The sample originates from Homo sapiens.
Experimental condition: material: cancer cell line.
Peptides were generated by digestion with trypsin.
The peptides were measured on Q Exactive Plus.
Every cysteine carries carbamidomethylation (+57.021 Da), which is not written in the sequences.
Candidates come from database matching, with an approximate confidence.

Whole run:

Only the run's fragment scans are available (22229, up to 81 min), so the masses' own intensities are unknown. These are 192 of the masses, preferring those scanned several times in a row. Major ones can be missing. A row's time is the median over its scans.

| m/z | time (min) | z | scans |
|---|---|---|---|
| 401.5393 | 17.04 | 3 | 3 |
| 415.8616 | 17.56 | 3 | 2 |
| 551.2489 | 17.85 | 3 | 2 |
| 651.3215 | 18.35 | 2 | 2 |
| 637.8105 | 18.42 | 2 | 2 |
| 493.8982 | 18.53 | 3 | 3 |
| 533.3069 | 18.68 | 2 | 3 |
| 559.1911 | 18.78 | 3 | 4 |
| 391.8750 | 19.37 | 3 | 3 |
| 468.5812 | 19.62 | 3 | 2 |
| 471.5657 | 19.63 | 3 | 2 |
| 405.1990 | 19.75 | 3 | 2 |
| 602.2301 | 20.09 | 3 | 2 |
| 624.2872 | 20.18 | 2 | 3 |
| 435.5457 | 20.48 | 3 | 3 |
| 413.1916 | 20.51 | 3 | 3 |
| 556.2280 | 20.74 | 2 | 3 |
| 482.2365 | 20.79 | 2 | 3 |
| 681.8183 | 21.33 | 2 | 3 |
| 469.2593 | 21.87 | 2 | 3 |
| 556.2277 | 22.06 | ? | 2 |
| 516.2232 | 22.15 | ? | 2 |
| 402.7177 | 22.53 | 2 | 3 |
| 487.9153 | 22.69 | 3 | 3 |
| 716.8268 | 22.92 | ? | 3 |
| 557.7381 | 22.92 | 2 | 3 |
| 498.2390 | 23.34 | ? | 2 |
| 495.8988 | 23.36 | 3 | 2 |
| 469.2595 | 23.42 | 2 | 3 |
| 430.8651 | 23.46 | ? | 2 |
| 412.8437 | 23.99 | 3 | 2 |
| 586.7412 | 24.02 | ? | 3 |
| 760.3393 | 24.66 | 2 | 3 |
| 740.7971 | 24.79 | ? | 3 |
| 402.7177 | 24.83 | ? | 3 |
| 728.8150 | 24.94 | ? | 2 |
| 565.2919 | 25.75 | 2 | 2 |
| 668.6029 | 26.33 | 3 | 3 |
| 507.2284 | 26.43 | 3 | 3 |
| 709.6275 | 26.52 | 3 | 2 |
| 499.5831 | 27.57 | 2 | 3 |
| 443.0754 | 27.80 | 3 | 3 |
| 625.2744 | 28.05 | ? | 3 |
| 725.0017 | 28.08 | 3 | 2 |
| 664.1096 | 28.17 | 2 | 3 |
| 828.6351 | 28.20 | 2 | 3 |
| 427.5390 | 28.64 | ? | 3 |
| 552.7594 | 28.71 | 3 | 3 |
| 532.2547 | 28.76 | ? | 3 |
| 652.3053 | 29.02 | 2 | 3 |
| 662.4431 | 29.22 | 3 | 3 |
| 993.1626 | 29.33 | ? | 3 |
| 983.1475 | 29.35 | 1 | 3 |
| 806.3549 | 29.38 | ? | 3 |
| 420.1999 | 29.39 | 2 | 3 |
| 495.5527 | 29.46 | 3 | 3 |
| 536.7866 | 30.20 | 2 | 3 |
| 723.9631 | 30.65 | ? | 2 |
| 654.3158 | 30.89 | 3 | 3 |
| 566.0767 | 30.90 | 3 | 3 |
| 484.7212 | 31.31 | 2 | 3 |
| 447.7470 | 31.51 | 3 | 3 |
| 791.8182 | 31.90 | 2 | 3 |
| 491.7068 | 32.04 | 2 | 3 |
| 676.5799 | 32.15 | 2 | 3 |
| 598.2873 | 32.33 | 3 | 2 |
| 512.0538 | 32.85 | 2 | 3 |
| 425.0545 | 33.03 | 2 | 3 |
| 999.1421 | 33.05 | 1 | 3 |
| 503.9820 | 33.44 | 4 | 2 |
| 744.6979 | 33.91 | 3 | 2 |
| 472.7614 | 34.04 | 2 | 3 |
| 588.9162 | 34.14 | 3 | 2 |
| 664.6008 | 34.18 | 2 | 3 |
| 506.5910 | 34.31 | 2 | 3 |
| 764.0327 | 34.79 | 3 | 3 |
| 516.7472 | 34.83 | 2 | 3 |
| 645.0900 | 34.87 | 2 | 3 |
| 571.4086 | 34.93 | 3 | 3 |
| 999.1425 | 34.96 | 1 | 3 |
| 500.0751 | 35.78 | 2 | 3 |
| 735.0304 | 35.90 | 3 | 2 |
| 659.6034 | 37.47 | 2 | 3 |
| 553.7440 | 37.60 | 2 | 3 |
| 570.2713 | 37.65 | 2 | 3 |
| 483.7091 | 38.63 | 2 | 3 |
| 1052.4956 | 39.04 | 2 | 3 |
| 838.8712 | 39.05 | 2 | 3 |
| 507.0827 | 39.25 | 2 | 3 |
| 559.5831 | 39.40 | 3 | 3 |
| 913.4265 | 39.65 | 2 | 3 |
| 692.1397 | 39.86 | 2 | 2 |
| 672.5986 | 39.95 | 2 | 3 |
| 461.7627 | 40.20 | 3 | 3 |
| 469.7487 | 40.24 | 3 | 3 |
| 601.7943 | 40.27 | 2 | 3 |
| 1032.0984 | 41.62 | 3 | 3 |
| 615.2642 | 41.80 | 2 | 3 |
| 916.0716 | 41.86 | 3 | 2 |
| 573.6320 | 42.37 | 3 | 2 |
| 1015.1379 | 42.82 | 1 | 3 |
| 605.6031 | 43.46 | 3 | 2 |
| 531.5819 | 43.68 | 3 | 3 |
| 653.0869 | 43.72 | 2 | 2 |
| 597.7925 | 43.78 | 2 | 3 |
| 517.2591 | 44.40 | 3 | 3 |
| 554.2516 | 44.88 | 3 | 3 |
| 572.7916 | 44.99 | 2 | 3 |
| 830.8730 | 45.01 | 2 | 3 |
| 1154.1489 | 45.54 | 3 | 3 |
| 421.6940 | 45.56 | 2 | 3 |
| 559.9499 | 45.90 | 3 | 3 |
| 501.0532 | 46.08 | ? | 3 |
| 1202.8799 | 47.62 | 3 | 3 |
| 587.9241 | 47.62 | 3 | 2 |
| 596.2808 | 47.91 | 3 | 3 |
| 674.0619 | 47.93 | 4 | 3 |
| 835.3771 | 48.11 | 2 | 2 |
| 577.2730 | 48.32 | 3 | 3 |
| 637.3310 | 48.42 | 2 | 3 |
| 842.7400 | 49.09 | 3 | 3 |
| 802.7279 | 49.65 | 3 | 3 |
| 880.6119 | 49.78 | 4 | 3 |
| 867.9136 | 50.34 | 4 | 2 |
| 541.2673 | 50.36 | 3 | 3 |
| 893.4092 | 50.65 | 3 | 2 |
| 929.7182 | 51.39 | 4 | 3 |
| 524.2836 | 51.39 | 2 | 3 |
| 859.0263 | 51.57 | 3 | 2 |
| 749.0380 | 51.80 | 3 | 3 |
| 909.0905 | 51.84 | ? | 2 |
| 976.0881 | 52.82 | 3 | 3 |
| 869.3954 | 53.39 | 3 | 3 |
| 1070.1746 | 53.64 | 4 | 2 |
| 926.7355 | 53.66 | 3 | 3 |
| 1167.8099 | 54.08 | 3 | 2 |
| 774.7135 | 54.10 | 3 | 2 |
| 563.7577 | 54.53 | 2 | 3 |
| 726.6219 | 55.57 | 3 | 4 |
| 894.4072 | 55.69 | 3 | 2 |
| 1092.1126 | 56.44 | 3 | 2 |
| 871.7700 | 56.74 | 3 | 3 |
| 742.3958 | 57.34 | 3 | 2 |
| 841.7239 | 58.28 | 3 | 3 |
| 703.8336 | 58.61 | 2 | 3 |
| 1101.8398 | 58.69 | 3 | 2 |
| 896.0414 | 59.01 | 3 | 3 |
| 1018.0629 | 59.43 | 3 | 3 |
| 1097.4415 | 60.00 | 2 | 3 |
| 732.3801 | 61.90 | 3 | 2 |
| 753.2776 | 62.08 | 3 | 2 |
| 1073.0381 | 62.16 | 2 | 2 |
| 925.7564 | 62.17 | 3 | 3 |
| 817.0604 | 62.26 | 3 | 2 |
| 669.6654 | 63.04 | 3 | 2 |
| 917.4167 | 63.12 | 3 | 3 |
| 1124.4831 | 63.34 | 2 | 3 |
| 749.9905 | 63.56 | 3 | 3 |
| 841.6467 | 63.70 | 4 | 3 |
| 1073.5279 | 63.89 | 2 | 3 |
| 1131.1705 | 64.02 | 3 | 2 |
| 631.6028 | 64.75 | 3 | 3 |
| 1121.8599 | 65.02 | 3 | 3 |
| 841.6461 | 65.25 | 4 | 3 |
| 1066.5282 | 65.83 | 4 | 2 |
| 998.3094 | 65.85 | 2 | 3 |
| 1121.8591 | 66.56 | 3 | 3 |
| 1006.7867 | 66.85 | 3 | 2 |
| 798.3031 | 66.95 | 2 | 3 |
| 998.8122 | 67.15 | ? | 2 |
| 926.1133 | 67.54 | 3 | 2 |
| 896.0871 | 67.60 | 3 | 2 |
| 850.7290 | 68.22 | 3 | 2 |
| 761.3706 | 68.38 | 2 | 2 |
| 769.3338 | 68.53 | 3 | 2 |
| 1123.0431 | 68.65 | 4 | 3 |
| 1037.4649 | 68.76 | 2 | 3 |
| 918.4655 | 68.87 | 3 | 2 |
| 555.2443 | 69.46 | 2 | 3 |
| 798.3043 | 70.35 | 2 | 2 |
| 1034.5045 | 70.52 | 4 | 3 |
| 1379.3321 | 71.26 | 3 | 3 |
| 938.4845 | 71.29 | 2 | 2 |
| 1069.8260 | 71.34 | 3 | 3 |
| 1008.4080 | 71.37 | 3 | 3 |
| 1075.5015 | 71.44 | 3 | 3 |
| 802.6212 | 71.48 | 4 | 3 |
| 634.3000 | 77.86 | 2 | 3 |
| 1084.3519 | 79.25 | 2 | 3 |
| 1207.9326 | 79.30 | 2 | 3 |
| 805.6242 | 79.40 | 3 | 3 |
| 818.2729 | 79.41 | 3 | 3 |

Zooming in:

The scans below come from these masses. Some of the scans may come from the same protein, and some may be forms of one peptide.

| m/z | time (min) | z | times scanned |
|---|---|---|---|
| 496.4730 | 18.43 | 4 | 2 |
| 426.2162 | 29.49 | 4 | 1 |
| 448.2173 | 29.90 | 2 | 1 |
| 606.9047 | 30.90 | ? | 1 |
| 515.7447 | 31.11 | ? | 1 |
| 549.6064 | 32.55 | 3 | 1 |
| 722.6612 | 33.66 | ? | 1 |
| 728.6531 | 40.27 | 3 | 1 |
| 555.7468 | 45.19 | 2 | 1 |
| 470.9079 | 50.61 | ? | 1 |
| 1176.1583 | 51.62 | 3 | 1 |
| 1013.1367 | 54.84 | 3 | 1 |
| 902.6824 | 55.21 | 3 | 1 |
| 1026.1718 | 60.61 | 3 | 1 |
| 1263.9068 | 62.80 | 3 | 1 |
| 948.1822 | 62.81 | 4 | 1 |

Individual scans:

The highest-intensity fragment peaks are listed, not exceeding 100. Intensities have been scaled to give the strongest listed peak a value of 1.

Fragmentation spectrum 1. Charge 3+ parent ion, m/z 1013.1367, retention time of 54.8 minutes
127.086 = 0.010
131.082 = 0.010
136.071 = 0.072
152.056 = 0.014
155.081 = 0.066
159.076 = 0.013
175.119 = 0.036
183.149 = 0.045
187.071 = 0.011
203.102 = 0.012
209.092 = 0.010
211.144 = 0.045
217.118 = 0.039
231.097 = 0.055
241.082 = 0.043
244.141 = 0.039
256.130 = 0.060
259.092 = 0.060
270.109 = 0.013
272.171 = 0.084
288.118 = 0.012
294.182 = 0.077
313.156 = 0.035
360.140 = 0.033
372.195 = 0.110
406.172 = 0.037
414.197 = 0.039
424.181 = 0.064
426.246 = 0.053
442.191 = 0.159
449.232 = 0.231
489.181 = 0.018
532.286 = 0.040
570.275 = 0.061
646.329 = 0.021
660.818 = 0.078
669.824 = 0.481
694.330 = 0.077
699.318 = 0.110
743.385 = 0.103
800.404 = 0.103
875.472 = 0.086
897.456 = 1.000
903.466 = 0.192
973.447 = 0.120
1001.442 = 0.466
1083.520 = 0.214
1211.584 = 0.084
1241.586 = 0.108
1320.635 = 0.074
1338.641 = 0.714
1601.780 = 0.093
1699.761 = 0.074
Best hit: RSS(+79.97)LGLSGYPLTEEEPGTGEPGPGGPYPR, 80%; alternatively RS(+79.97)SLGLSGYPLTEEEPGTGEPGPGGPYPR, 15%
The doubt is over which residue is modified.
Assigned peaks for the leading candidate: 127.086 = internal-PG-CO, 131.082 = internal-GT-CO, 155.081 = internal-PG, 159.076 = internal-GT, 175.119 = y1, 183.149 = internal-PL-CO, 187.071 = internal-GE, 203.102 = internal-TE-CO, 211.144 = internal-PL, 231.097 = internal-TE, 241.082 = internal-EE-H2O, 244.141 = b2, 256.130 = internal-PGT, 259.092 = internal-EE, 270.109 = internal-TGE-H2O, 272.171 = y2, 288.118 = internal-TGE, 360.140 = internal-TEE, 372.195 = y7++, 426.246 = b4-H3PO4, 442.191 = internal-PGTGE, 449.232 = y9++, 489.181 = internal-TEEE, 532.286 = y4, 570.275 = internal-PLTEE, 646.329 = y6, 660.818 = y14-H2O++, 669.824 = y14++, 694.330 = b6, 699.318 = internal-PLTEEE, 743.385 = y7, 800.404 = y8, 897.456 = y9, 903.466 = b9-H3PO4, 973.447 = a9, 1001.442 = b9, 1083.520 = y11, 1211.584 = b11, 1241.586 = y13, 1320.635 = y14-H2O, 1338.641 = y14, 1601.780 = b15-H3PO4, 1699.761 = b15

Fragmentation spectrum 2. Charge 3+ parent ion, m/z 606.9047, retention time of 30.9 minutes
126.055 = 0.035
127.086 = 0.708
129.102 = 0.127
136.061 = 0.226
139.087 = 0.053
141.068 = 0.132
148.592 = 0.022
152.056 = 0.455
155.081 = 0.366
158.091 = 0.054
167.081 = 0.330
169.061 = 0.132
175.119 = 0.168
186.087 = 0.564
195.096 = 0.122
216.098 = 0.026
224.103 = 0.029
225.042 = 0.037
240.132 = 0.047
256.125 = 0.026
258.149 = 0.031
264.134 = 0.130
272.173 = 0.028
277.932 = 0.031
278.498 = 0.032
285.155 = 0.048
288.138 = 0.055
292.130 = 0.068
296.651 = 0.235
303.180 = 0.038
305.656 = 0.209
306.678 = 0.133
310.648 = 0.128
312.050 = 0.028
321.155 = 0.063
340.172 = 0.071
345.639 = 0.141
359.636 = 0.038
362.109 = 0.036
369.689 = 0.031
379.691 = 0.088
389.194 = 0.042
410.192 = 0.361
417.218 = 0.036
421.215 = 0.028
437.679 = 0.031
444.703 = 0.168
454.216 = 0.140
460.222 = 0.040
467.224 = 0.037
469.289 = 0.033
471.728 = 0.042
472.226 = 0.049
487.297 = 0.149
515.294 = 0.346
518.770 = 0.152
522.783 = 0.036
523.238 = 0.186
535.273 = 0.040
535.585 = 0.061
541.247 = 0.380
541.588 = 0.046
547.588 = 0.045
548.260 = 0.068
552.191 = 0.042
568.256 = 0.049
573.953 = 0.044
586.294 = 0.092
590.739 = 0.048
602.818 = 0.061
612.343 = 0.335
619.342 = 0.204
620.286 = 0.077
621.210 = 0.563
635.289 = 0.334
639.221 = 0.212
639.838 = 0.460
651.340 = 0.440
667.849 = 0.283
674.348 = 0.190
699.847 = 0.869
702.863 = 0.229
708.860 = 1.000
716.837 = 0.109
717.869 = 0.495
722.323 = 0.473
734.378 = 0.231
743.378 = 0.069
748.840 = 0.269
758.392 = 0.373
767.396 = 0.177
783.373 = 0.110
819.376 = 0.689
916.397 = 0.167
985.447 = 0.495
Best hit: RNS(+79.97)NSPPS(+79.97)PSSMNQR, 85%; alternatively RNSNS(+79.97)PPS(+79.97)PSSMNQR, 10%
The doubt is over which residue is modified.
Assigned peaks for the leading candidate: 158.091 = y1-NH3, 175.119 = y1, 303.180 = y2, 340.172 = b3-H3PO4, 359.636 = b6-H2O++, 362.109 = internal-PPS(+79.97), 410.192 = y7++, 417.218 = y3, 444.703 = y8-H3PO4++, 454.216 = b4-H3PO4, 541.247 = b5-H3PO4, 548.260 = y4, 552.191 = b4, 590.739 = y10++, 621.210 = b5-H2O, 635.289 = y5, 639.221 = b5, 722.323 = y6, 819.376 = y7, 985.447 = y9-H3PO4

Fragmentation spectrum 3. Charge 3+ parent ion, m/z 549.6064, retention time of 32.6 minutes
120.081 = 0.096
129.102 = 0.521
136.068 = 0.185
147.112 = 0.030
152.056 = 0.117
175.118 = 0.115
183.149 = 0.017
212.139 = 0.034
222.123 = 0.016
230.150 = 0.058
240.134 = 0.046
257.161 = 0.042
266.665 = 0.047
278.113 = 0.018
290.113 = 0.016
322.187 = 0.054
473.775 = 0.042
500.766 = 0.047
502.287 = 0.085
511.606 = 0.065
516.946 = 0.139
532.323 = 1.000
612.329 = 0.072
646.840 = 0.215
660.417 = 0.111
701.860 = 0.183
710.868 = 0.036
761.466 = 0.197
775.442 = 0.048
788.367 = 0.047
Best hit: KQS(+79.97)GYGGQTKPIFR, 99%
Assigned peaks: 120.081 = b2-H2O++, 175.118 = y1, 212.139 = internal-TK-H2O, 230.150 = internal-TK, 240.134 = b2-NH3, 257.161 = b2, 266.665 = y4++, 278.113 = internal-GYG, 322.187 = y2, 473.775 = y8++, 502.287 = y9++, 516.946 = prec-H3PO4+++, 532.323 = y4, 612.329 = y11++, 646.840 = y12-H3PO4++, 660.417 = y5, 710.868 = y13-H3PO4++, 761.466 = y6, 788.367 = b8-H3PO4

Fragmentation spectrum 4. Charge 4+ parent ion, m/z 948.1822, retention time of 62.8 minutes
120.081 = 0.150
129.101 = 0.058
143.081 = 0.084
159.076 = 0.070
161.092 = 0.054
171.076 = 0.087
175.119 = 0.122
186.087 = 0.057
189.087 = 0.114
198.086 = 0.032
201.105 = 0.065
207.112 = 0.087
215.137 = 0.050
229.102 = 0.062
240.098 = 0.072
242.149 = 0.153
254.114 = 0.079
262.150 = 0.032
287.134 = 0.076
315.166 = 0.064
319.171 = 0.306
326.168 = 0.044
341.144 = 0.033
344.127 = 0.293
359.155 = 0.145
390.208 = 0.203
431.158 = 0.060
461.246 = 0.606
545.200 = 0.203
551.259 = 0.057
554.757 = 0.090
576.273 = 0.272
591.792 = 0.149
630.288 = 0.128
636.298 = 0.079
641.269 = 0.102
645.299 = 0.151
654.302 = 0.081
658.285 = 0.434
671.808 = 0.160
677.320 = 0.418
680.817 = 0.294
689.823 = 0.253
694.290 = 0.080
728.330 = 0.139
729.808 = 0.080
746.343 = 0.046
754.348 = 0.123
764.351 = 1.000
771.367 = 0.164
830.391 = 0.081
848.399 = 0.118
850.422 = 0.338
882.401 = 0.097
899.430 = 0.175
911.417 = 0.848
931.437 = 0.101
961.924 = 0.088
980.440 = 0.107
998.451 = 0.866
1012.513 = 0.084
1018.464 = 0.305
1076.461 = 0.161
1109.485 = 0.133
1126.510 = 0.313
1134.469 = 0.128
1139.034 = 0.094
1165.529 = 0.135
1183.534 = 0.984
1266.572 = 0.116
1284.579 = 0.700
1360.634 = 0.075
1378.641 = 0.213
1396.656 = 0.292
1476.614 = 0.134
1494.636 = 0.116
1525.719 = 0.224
Best hit: STST(+79.97)PNVHMVSTTAPMDSNLIQLTGQSFSTDAAGSR, 60%; alternatively STS(+79.97)TPNVHMVSTTAPMDSNLIQLTGQSFSTDAAGSR, 25%; alternatively STSTPNVHMVS(+79.97)TTAPMDSNLIQLTGQSFSTDAAGSR, 5%
The doubt is over which residue is modified.
Assigned peaks for the leading candidate: 120.081 = F immonium, 143.081 = internal-AA, 159.076 = internal-TG, 161.092 = a2, 171.076 = b2-H2O, 175.119 = y1, 186.087 = internal-GQ, 189.087 = b2, 201.105 = internal-PM-CO, 215.137 = internal-LT, 229.102 = internal-PM, 242.149 = internal-IQ, 262.150 = y2, 287.134 = internal-TGQ, 315.166 = internal-SNL, 319.171 = y3, 344.127 = internal-PMD, 359.155 = b4-H3PO4, 390.208 = y4, 431.158 = internal-PMDS, 461.246 = y5, 545.200 = internal-PMDSN, 554.757 = y11-H2O++, 576.273 = y6, 658.285 = internal-PMDSNL, 677.320 = y7, 746.343 = y8-H2O, 764.351 = y8, 911.417 = y9, 980.440 = y10-H2O, 998.451 = y10, 1076.461 = b20++, 1109.485 = y11-NH3, 1126.510 = y11, 1134.469 = b10, 1165.529 = y12-H2O, 1183.534 = y12, 1266.572 = y13-H2O, 1284.579 = y13, 1476.614 = b14-H2O, 1494.636 = b14, 1525.719 = y15

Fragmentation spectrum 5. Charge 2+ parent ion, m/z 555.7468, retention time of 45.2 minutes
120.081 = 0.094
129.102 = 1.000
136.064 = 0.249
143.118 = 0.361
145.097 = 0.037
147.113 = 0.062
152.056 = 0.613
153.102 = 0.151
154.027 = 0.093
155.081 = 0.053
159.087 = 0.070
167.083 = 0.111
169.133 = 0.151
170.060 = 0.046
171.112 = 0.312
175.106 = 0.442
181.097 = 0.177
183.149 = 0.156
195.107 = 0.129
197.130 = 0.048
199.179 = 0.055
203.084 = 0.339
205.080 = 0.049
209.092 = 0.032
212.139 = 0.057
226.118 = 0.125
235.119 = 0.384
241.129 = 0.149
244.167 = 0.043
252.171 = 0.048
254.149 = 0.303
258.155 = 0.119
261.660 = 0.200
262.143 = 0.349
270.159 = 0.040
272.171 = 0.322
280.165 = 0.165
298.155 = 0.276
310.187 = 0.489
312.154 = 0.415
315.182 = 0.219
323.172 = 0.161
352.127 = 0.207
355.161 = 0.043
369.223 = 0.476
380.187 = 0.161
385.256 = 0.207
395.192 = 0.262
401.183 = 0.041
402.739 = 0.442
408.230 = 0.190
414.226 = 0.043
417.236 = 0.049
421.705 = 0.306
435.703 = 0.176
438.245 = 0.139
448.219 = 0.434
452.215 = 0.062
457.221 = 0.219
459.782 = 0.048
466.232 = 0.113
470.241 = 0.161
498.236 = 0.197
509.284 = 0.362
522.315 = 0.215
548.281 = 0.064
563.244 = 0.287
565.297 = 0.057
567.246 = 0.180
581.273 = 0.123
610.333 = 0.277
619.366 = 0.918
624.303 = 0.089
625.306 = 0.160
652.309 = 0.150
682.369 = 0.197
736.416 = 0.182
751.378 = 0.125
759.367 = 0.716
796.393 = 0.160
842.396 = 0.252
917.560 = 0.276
Best hit: VAT(+79.97)PVDWKD, 99%
Assigned peaks: 143.118 = a2, 153.102 = b2-H2O, 171.112 = b2, 254.149 = b3-H3PO4, 312.154 = internal-PVD, 352.127 = b3, 380.187 = y6++, 401.183 = internal-VDW, 421.705 = y7-H3PO4++, 448.219 = y3, 457.221 = y8-H3PO4++, 498.236 = internal-PVDW, 563.244 = y4, 565.297 = b6-H3PO4, 751.378 = b7-H3PO4, 759.367 = y6, 842.396 = y7-H3PO4

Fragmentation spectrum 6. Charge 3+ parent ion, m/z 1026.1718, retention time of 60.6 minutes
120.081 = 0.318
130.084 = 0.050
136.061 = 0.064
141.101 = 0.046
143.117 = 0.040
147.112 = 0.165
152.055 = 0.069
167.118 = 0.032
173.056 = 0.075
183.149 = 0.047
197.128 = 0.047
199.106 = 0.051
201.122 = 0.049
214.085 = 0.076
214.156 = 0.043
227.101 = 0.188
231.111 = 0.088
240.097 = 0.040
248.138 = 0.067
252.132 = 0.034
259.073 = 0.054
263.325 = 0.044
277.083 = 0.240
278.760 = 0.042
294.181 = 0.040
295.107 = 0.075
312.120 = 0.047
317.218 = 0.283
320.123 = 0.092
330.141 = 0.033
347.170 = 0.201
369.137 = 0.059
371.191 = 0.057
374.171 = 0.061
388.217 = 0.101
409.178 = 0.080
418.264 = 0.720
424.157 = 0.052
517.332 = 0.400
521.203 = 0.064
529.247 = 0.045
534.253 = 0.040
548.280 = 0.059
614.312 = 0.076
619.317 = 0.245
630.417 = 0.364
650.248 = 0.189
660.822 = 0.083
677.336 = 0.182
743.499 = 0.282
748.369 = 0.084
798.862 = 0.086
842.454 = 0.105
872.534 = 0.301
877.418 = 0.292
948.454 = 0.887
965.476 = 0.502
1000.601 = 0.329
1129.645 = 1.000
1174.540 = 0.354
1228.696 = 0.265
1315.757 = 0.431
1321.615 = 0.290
Best hit: QFAPIHAEAPEFM(+15.99)EM(+15.99)SVEQEILVTGIK, 99%
Assigned peaks: 120.081 = F immonium, 130.084 = y1-NH3, 147.112 = y1, 199.106 = internal-PE-CO, 201.122 = y4-NH3++, 227.101 = internal-PE, 248.138 = a2, 259.073 = internal-M(+15.99)E-H2O, 277.083 = internal-M(+15.99)E, 295.107 = internal-FM(+15.99), 317.218 = y3, 330.141 = b3-NH3, 347.170 = b3, 371.191 = internal-QEI, 374.171 = internal-PEF, 409.178 = internal-HAEA, 418.264 = y4, 517.332 = y5, 521.203 = internal-PEFM(+15.99), 548.280 = internal-PIHAE, 619.317 = internal-PIHAEA, 630.417 = y6, 650.248 = internal-PEFM(+15.99)E, 660.822 = b12-H2O++, 677.336 = b6-NH3, 743.499 = y7, 748.369 = b7-NH3, 798.862 = b14-H2O++, 872.534 = y8, 877.418 = b8-NH3, 948.454 = b9-NH3, 965.476 = b9, 1000.601 = y9, 1129.645 = y10, 1174.540 = b11-NH3, 1321.615 = b12-NH3

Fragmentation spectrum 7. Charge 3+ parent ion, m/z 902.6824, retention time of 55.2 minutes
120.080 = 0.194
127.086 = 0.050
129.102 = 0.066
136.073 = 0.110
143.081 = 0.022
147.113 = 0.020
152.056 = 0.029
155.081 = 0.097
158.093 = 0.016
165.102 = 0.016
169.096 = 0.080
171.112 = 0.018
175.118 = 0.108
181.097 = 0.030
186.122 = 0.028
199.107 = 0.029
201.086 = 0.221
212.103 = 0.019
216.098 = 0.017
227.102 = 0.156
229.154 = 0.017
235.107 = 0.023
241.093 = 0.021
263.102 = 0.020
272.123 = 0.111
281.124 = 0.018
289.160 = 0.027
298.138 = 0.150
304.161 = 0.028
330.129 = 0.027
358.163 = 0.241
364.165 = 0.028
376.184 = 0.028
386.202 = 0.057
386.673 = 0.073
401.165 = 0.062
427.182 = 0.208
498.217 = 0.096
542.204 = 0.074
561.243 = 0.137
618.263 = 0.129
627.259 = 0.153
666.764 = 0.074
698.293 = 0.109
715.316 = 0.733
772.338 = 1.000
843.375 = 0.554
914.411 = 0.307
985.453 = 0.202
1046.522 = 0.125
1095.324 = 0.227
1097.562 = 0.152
Best hit: FSFCCS(+79.97)PEPEAEAEAAAGPGPCER, 99%
Assigned peaks: 120.080 = F immonium, 127.086 = internal-GP-CO, 143.081 = internal-AA, 155.081 = internal-GP, 158.093 = y1-NH3, 175.118 = y1, 199.107 = internal-PE-CO, 201.086 = internal-EA, 212.103 = internal-GPG, 227.102 = internal-PE, 235.107 = b2, 272.123 = y4-H2O++, 281.124 = y4++, 298.138 = internal-PEA, 304.161 = y2, 330.129 = internal-EAE, 358.163 = y6++, 364.165 = b3-H2O, 386.673 = y7++, 401.165 = internal-EAEA, 427.182 = internal-EPEA, 498.217 = internal-PEAEA, 542.204 = b4, 561.243 = y4, 618.263 = y5, 627.259 = internal-PEAEAE, 698.293 = y6-NH3, 715.316 = y6, 772.338 = y7, 843.375 = y8, 914.411 = y9, 985.453 = y10, 1095.324 = b8

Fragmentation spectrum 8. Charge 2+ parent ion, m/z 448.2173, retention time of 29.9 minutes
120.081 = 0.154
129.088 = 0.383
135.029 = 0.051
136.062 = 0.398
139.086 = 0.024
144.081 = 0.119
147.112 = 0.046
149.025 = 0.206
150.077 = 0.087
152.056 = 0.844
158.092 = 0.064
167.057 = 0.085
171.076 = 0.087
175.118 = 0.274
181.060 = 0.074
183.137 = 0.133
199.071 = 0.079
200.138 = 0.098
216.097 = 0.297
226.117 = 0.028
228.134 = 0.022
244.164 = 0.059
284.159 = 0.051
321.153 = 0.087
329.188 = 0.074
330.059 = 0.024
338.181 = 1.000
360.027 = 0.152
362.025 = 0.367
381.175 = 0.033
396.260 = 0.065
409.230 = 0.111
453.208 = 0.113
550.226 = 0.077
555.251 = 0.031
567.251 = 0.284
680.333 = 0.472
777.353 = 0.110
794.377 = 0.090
Best hit: TNLNDYR, 99%
Assigned peaks: 158.092 = y1-NH3, 175.118 = y1, 199.071 = b2-NH3, 200.138 = internal-NL-CO, 216.097 = b2, 228.134 = internal-NL, 321.153 = y2-NH3, 338.181 = y2, 453.208 = y3, 550.226 = y4-NH3, 567.251 = y4, 680.333 = y5, 777.353 = y6-NH3, 794.377 = y6

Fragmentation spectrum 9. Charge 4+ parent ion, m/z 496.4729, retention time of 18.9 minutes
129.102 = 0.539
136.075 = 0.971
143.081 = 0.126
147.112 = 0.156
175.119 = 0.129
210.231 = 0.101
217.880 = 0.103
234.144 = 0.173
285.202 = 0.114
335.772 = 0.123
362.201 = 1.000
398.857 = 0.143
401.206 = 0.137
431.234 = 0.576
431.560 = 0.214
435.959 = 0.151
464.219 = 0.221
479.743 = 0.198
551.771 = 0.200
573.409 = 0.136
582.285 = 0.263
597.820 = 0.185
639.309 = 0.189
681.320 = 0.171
Best hit: unknown

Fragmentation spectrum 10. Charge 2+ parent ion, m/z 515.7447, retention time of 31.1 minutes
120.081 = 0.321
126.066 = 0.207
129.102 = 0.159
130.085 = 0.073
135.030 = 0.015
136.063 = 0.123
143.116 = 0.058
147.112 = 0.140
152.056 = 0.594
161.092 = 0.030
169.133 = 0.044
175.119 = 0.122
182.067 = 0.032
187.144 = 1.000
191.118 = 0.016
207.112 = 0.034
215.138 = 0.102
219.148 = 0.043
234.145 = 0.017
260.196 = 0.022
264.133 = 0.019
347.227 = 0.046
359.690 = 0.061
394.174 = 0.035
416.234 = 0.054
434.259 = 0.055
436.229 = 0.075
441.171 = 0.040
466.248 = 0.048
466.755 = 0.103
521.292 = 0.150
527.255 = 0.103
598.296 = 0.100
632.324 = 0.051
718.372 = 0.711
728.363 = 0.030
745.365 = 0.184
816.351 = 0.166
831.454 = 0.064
Best hit: TIS(+79.97)QSSSLK, 99%
Assigned peaks: 129.102 = y1-H2O, 130.085 = y1-NH3, 147.112 = y1, 187.144 = a2, 215.138 = b2, 260.196 = y2, 347.227 = y3, 359.690 = y7-H3PO4++, 416.234 = y8-H3PO4++, 434.259 = y4, 466.755 = prec-H3PO4++, 521.292 = y5, 632.324 = y6-NH3, 718.372 = y7-H3PO4, 816.351 = y7, 831.454 = y8-H3PO4

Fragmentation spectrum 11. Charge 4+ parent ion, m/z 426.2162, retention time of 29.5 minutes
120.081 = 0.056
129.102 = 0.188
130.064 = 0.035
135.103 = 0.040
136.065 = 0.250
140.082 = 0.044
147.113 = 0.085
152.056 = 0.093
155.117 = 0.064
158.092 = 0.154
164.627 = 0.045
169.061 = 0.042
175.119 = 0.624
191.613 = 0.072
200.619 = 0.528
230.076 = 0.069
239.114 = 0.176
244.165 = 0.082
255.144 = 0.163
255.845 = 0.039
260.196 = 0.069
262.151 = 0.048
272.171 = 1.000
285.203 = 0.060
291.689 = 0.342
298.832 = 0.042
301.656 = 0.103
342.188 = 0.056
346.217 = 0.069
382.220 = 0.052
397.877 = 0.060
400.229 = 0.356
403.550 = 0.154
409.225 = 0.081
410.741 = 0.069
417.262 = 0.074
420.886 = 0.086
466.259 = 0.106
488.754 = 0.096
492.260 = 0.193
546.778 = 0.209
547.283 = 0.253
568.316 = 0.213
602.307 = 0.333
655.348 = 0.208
Best hit: RKDPLTHTSNS(+79.97)LPR, 75%; alternatively RKDPLTHTS(+79.97)NSLPR, 5%; alternatively RKDPLT(+79.97)HTSNSLPR, 5%
The doubt is over which residue is modified.
Assigned peaks for the leading candidate: 158.092 = y1-NH3, 175.119 = y1, 191.613 = b3-H2O++, 200.619 = b3++, 239.114 = internal-TH, 255.144 = y2-NH3, 272.171 = y2, 285.203 = b2, 382.220 = b3-H2O, 400.229 = b3, 466.259 = b8-H2O++, 568.316 = y5-H3PO4, 655.348 = y6-H3PO4

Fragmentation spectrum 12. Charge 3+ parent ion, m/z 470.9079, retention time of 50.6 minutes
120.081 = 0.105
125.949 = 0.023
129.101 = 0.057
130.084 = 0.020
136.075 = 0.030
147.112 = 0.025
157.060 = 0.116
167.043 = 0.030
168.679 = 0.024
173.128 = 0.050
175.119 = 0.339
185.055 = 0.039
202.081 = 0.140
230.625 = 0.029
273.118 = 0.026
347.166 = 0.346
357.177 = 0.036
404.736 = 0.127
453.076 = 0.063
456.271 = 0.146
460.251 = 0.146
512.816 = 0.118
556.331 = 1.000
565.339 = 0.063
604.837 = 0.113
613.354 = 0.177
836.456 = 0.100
Best hit: SNSLRLS(+79.97)LIGDR, 98%
Assigned peaks: 175.119 = y1, 185.055 = b2-NH3, 202.081 = b2, 273.118 = y2-NH3, 347.166 = y3, 456.271 = y8-H3PO4++, 460.251 = y4, 512.816 = y9-H3PO4++, 556.331 = y10-H3PO4++, 613.354 = y11-H3PO4++

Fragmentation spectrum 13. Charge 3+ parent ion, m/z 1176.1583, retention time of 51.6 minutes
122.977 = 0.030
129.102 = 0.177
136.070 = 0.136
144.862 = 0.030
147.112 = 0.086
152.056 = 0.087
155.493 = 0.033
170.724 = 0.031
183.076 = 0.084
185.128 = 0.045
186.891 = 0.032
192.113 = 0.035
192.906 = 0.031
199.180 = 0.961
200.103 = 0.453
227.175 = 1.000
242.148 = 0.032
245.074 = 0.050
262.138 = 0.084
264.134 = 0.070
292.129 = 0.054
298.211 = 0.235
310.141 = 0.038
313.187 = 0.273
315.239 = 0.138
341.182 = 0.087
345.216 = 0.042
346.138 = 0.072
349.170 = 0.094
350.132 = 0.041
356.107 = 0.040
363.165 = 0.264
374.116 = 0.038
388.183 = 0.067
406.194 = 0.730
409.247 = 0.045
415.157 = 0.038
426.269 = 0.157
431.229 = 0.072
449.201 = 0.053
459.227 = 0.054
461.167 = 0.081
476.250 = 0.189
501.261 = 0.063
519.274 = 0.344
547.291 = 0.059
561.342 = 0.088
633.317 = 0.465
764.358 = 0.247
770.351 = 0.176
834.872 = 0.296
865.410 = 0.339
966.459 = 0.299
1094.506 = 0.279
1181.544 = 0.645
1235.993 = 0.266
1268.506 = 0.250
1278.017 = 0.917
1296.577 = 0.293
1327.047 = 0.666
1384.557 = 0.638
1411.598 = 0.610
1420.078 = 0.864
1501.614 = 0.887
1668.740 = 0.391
Best hit: LLAQYADVT(+79.97)DEEDEADEKDDSGATTMNIGSDK, 98%
Assigned peaks: 129.102 = y1-H2O, 147.112 = y1, 185.128 = internal-LA, 199.180 = a2, 200.103 = internal-AQ, 227.175 = b2, 262.138 = y2, 264.134 = internal-QY-CO, 292.129 = internal-QY, 298.211 = b3, 313.187 = internal-LAQ, 349.170 = y3, 350.132 = internal-YAD, 356.107 = internal-DEE-H2O, 363.165 = internal-AQY, 374.116 = internal-DEE, 388.183 = y4-H2O, 406.194 = y4, 409.247 = b4-NH3, 426.269 = b4, 449.201 = internal-YADV, 476.250 = internal-LAQY, 501.261 = y5-H2O, 519.274 = y5, 633.317 = y6, 764.358 = y7, 770.351 = y15++, 834.872 = y16++, 865.410 = y8, 966.459 = y9, 1094.506 = y11, 1181.544 = y12, 1278.017 = y24-H3PO4++, 1296.577 = y13, 1411.598 = y14, 1668.740 = y16

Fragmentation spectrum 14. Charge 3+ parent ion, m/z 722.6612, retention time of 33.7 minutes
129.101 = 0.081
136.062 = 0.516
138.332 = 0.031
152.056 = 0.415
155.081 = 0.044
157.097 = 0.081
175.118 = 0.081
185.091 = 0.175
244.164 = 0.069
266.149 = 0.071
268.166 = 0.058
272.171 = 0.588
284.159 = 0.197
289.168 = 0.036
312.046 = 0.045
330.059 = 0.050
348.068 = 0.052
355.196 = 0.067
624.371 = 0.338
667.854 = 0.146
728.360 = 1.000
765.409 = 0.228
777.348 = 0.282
Best hit: SPVAEEPGGGGSSSSEAKLS(+79.97)PR, 70%; alternatively SPVAEEPGGGGSSSS(+79.97)EAKLSPR, 5%; alternatively SPVAEEPGGGGSS(+79.97)SSEAKLSPR, 5%; alternatively SPVAEEPGGGGSSS(+79.97)SEAKLSPR, 5%
The doubt is over which residue is modified.
Assigned peaks for the leading candidate: 155.081 = internal-PG, 157.097 = a2, 175.118 = y1, 185.091 = b2, 266.149 = b3-H2O, 268.166 = internal-PVA, 272.171 = y2, 284.159 = b3, 355.196 = b4, 728.360 = y16-H3PO4++, 777.348 = y16++

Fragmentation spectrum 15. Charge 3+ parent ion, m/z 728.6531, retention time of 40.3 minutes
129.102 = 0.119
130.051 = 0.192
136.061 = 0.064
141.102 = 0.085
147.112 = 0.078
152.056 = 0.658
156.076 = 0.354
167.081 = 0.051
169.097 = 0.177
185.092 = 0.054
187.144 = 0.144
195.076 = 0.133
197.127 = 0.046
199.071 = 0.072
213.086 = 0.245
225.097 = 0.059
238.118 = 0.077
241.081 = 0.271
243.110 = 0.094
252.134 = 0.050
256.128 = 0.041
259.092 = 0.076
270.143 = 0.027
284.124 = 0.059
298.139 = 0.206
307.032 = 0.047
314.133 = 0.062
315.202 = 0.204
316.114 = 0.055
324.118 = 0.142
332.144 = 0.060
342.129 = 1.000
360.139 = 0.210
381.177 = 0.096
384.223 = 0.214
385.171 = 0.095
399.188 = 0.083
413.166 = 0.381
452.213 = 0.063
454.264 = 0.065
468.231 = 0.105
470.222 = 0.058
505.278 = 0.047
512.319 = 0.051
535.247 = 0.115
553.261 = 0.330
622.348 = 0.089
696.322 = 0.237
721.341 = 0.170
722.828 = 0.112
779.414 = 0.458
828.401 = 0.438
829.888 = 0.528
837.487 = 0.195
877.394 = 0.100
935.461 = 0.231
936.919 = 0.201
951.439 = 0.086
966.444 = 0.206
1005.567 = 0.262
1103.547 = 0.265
Best hit: (+42.01)-SETAPAETAT(+79.97)PAPVEKS(+79.97)PAK, 80%; alternatively (+42.01)-SETAPAET(+79.97)ATPAPVEKS(+79.97)PAK, 15%
The doubt is over which residue is modified.
Assigned peaks for the leading candidate: 129.102 = y1-H2O, 130.051 = b1, 141.102 = internal-AP-CO, 147.112 = y1, 169.097 = internal-AP, 197.127 = internal-PV, 241.081 = b2-H2O, 252.134 = internal-TAP-H2O, 259.092 = b2, 270.143 = internal-TAP, 298.139 = internal-PAE, 315.202 = y3, 332.144 = a3, 342.129 = b3-H2O, 360.139 = b3, 384.223 = y4-H3PO4, 399.188 = internal-ETAP, 413.166 = b4-H2O, 454.264 = internal-PVEK, 468.231 = y8++, 470.222 = internal-PAETA, 512.319 = y5-H3PO4, 828.401 = y16-H3PO4++, 837.487 = y8-H3PO4, 877.394 = y16++, 935.461 = y8, 1005.567 = y10-H3PO4, 1103.547 = y10

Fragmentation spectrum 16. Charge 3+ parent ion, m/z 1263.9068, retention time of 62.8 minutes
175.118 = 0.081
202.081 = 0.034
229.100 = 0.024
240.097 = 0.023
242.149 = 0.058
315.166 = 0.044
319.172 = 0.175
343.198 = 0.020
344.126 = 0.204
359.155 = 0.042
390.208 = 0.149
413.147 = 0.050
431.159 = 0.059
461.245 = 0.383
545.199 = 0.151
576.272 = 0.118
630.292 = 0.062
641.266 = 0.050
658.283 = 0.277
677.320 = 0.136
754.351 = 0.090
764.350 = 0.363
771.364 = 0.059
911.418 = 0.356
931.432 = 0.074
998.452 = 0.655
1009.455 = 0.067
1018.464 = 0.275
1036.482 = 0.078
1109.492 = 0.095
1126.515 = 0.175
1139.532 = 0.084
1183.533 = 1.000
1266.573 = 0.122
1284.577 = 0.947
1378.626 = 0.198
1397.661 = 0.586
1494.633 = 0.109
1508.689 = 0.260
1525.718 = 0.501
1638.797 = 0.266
Best hit: STST(+79.97)PNVHMVSTTAPMDSNLIQLTGQSFSTDAAGSR, 45%; alternatively STS(+79.97)TPNVHMVSTTAPMDSNLIQLTGQSFSTDAAGSR, 20%; alternatively S(+79.97)TSTPNVHMVSTTAPMDSNLIQLTGQSFSTDAAGSR, 10%; alternatively ST(+79.97)STPNVHMVSTTAPMDSNLIQLTGQSFSTDAAGSR, 10%
The doubt is over which residue is modified.
Assigned peaks for the leading candidate: 175.118 = y1, 202.081 = internal-SN, 229.100 = internal-PM, 242.149 = internal-IQ, 315.166 = internal-SNL, 319.172 = y3, 343.198 = internal-QLT, 344.126 = internal-PMD, 359.155 = b4-H3PO4, 390.208 = y4, 431.159 = internal-PMDS, 461.245 = y5, 545.199 = internal-PMDSN, 576.272 = y6, 658.283 = internal-PMDSNL, 677.320 = y7, 754.351 = y15-H2O++, 764.350 = y8, 911.418 = y9, 998.452 = y10, 1036.482 = b10-H3PO4, 1109.492 = y11-NH3, 1126.515 = y11, 1139.532 = y22-H2O++, 1183.533 = y12, 1266.573 = y13-H2O, 1284.577 = y13, 1397.661 = y14, 1494.633 = b14, 1508.689 = y15-NH3, 1525.718 = y15, 1638.797 = y16

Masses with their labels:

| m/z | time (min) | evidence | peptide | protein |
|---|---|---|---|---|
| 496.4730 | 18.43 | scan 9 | unknown | - |
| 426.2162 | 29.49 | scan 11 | RKDPLTHTSNS(+79.97)LPR (site uncertain) | SPAST |
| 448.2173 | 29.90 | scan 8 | TNLNDYR | ANP32A (or a close relative) |
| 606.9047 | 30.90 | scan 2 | RNS(+79.97)NSPPS(+79.97)PSSMNQR (site uncertain) | IRF2BP2 |
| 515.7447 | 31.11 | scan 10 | TIS(+79.97)QSSSLK | AFF4 |
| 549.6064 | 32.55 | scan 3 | KQS(+79.97)GYGGQTKPIFR | RPL36A (or a close relative) |
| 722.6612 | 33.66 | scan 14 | SPVAEEPGGGGSSSSEAKLS(+79.97)PR (site uncertain) | SH3BP5L |
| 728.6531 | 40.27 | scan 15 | (+42.01)-SETAPAETAT(+79.97)PAPVEKS(+79.97)PAK (site uncertain) | H1-5 |
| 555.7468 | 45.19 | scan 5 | VAT(+79.97)PVDWKD | PRDX6 |
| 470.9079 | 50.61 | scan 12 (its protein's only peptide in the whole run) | SNSLRLS(+79.97)LIGDR | FRYL (rests on one peptide) |
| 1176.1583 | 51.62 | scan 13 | LLAQYADVT(+79.97)DEEDEADEKDDSGATTMNIGSDK | CCDC43 |
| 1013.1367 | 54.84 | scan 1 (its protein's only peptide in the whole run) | RSS(+79.97)LGLSGYPLTEEEPGTGEPGPGGPYPR (site uncertain) | CRACR2A (rests on one peptide) |
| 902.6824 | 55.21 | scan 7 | FSFCCS(+79.97)PEPEAEAEAAAGPGPCER | SQSTM1 |
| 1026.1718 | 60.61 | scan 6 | QFAPIHAEAPEFM(+15.99)EM(+15.99)SVEQEILVTGIK | ATP5F1B |
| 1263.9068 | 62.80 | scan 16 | STST(+79.97)PNVHMVSTTAPMDSNLIQLTGQSFSTDAAGSR (site uncertain) | ARAF |
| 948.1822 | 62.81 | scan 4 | STST(+79.97)PNVHMVSTTAPMDSNLIQLTGQSFSTDAAGSR (site uncertain) | ARAF |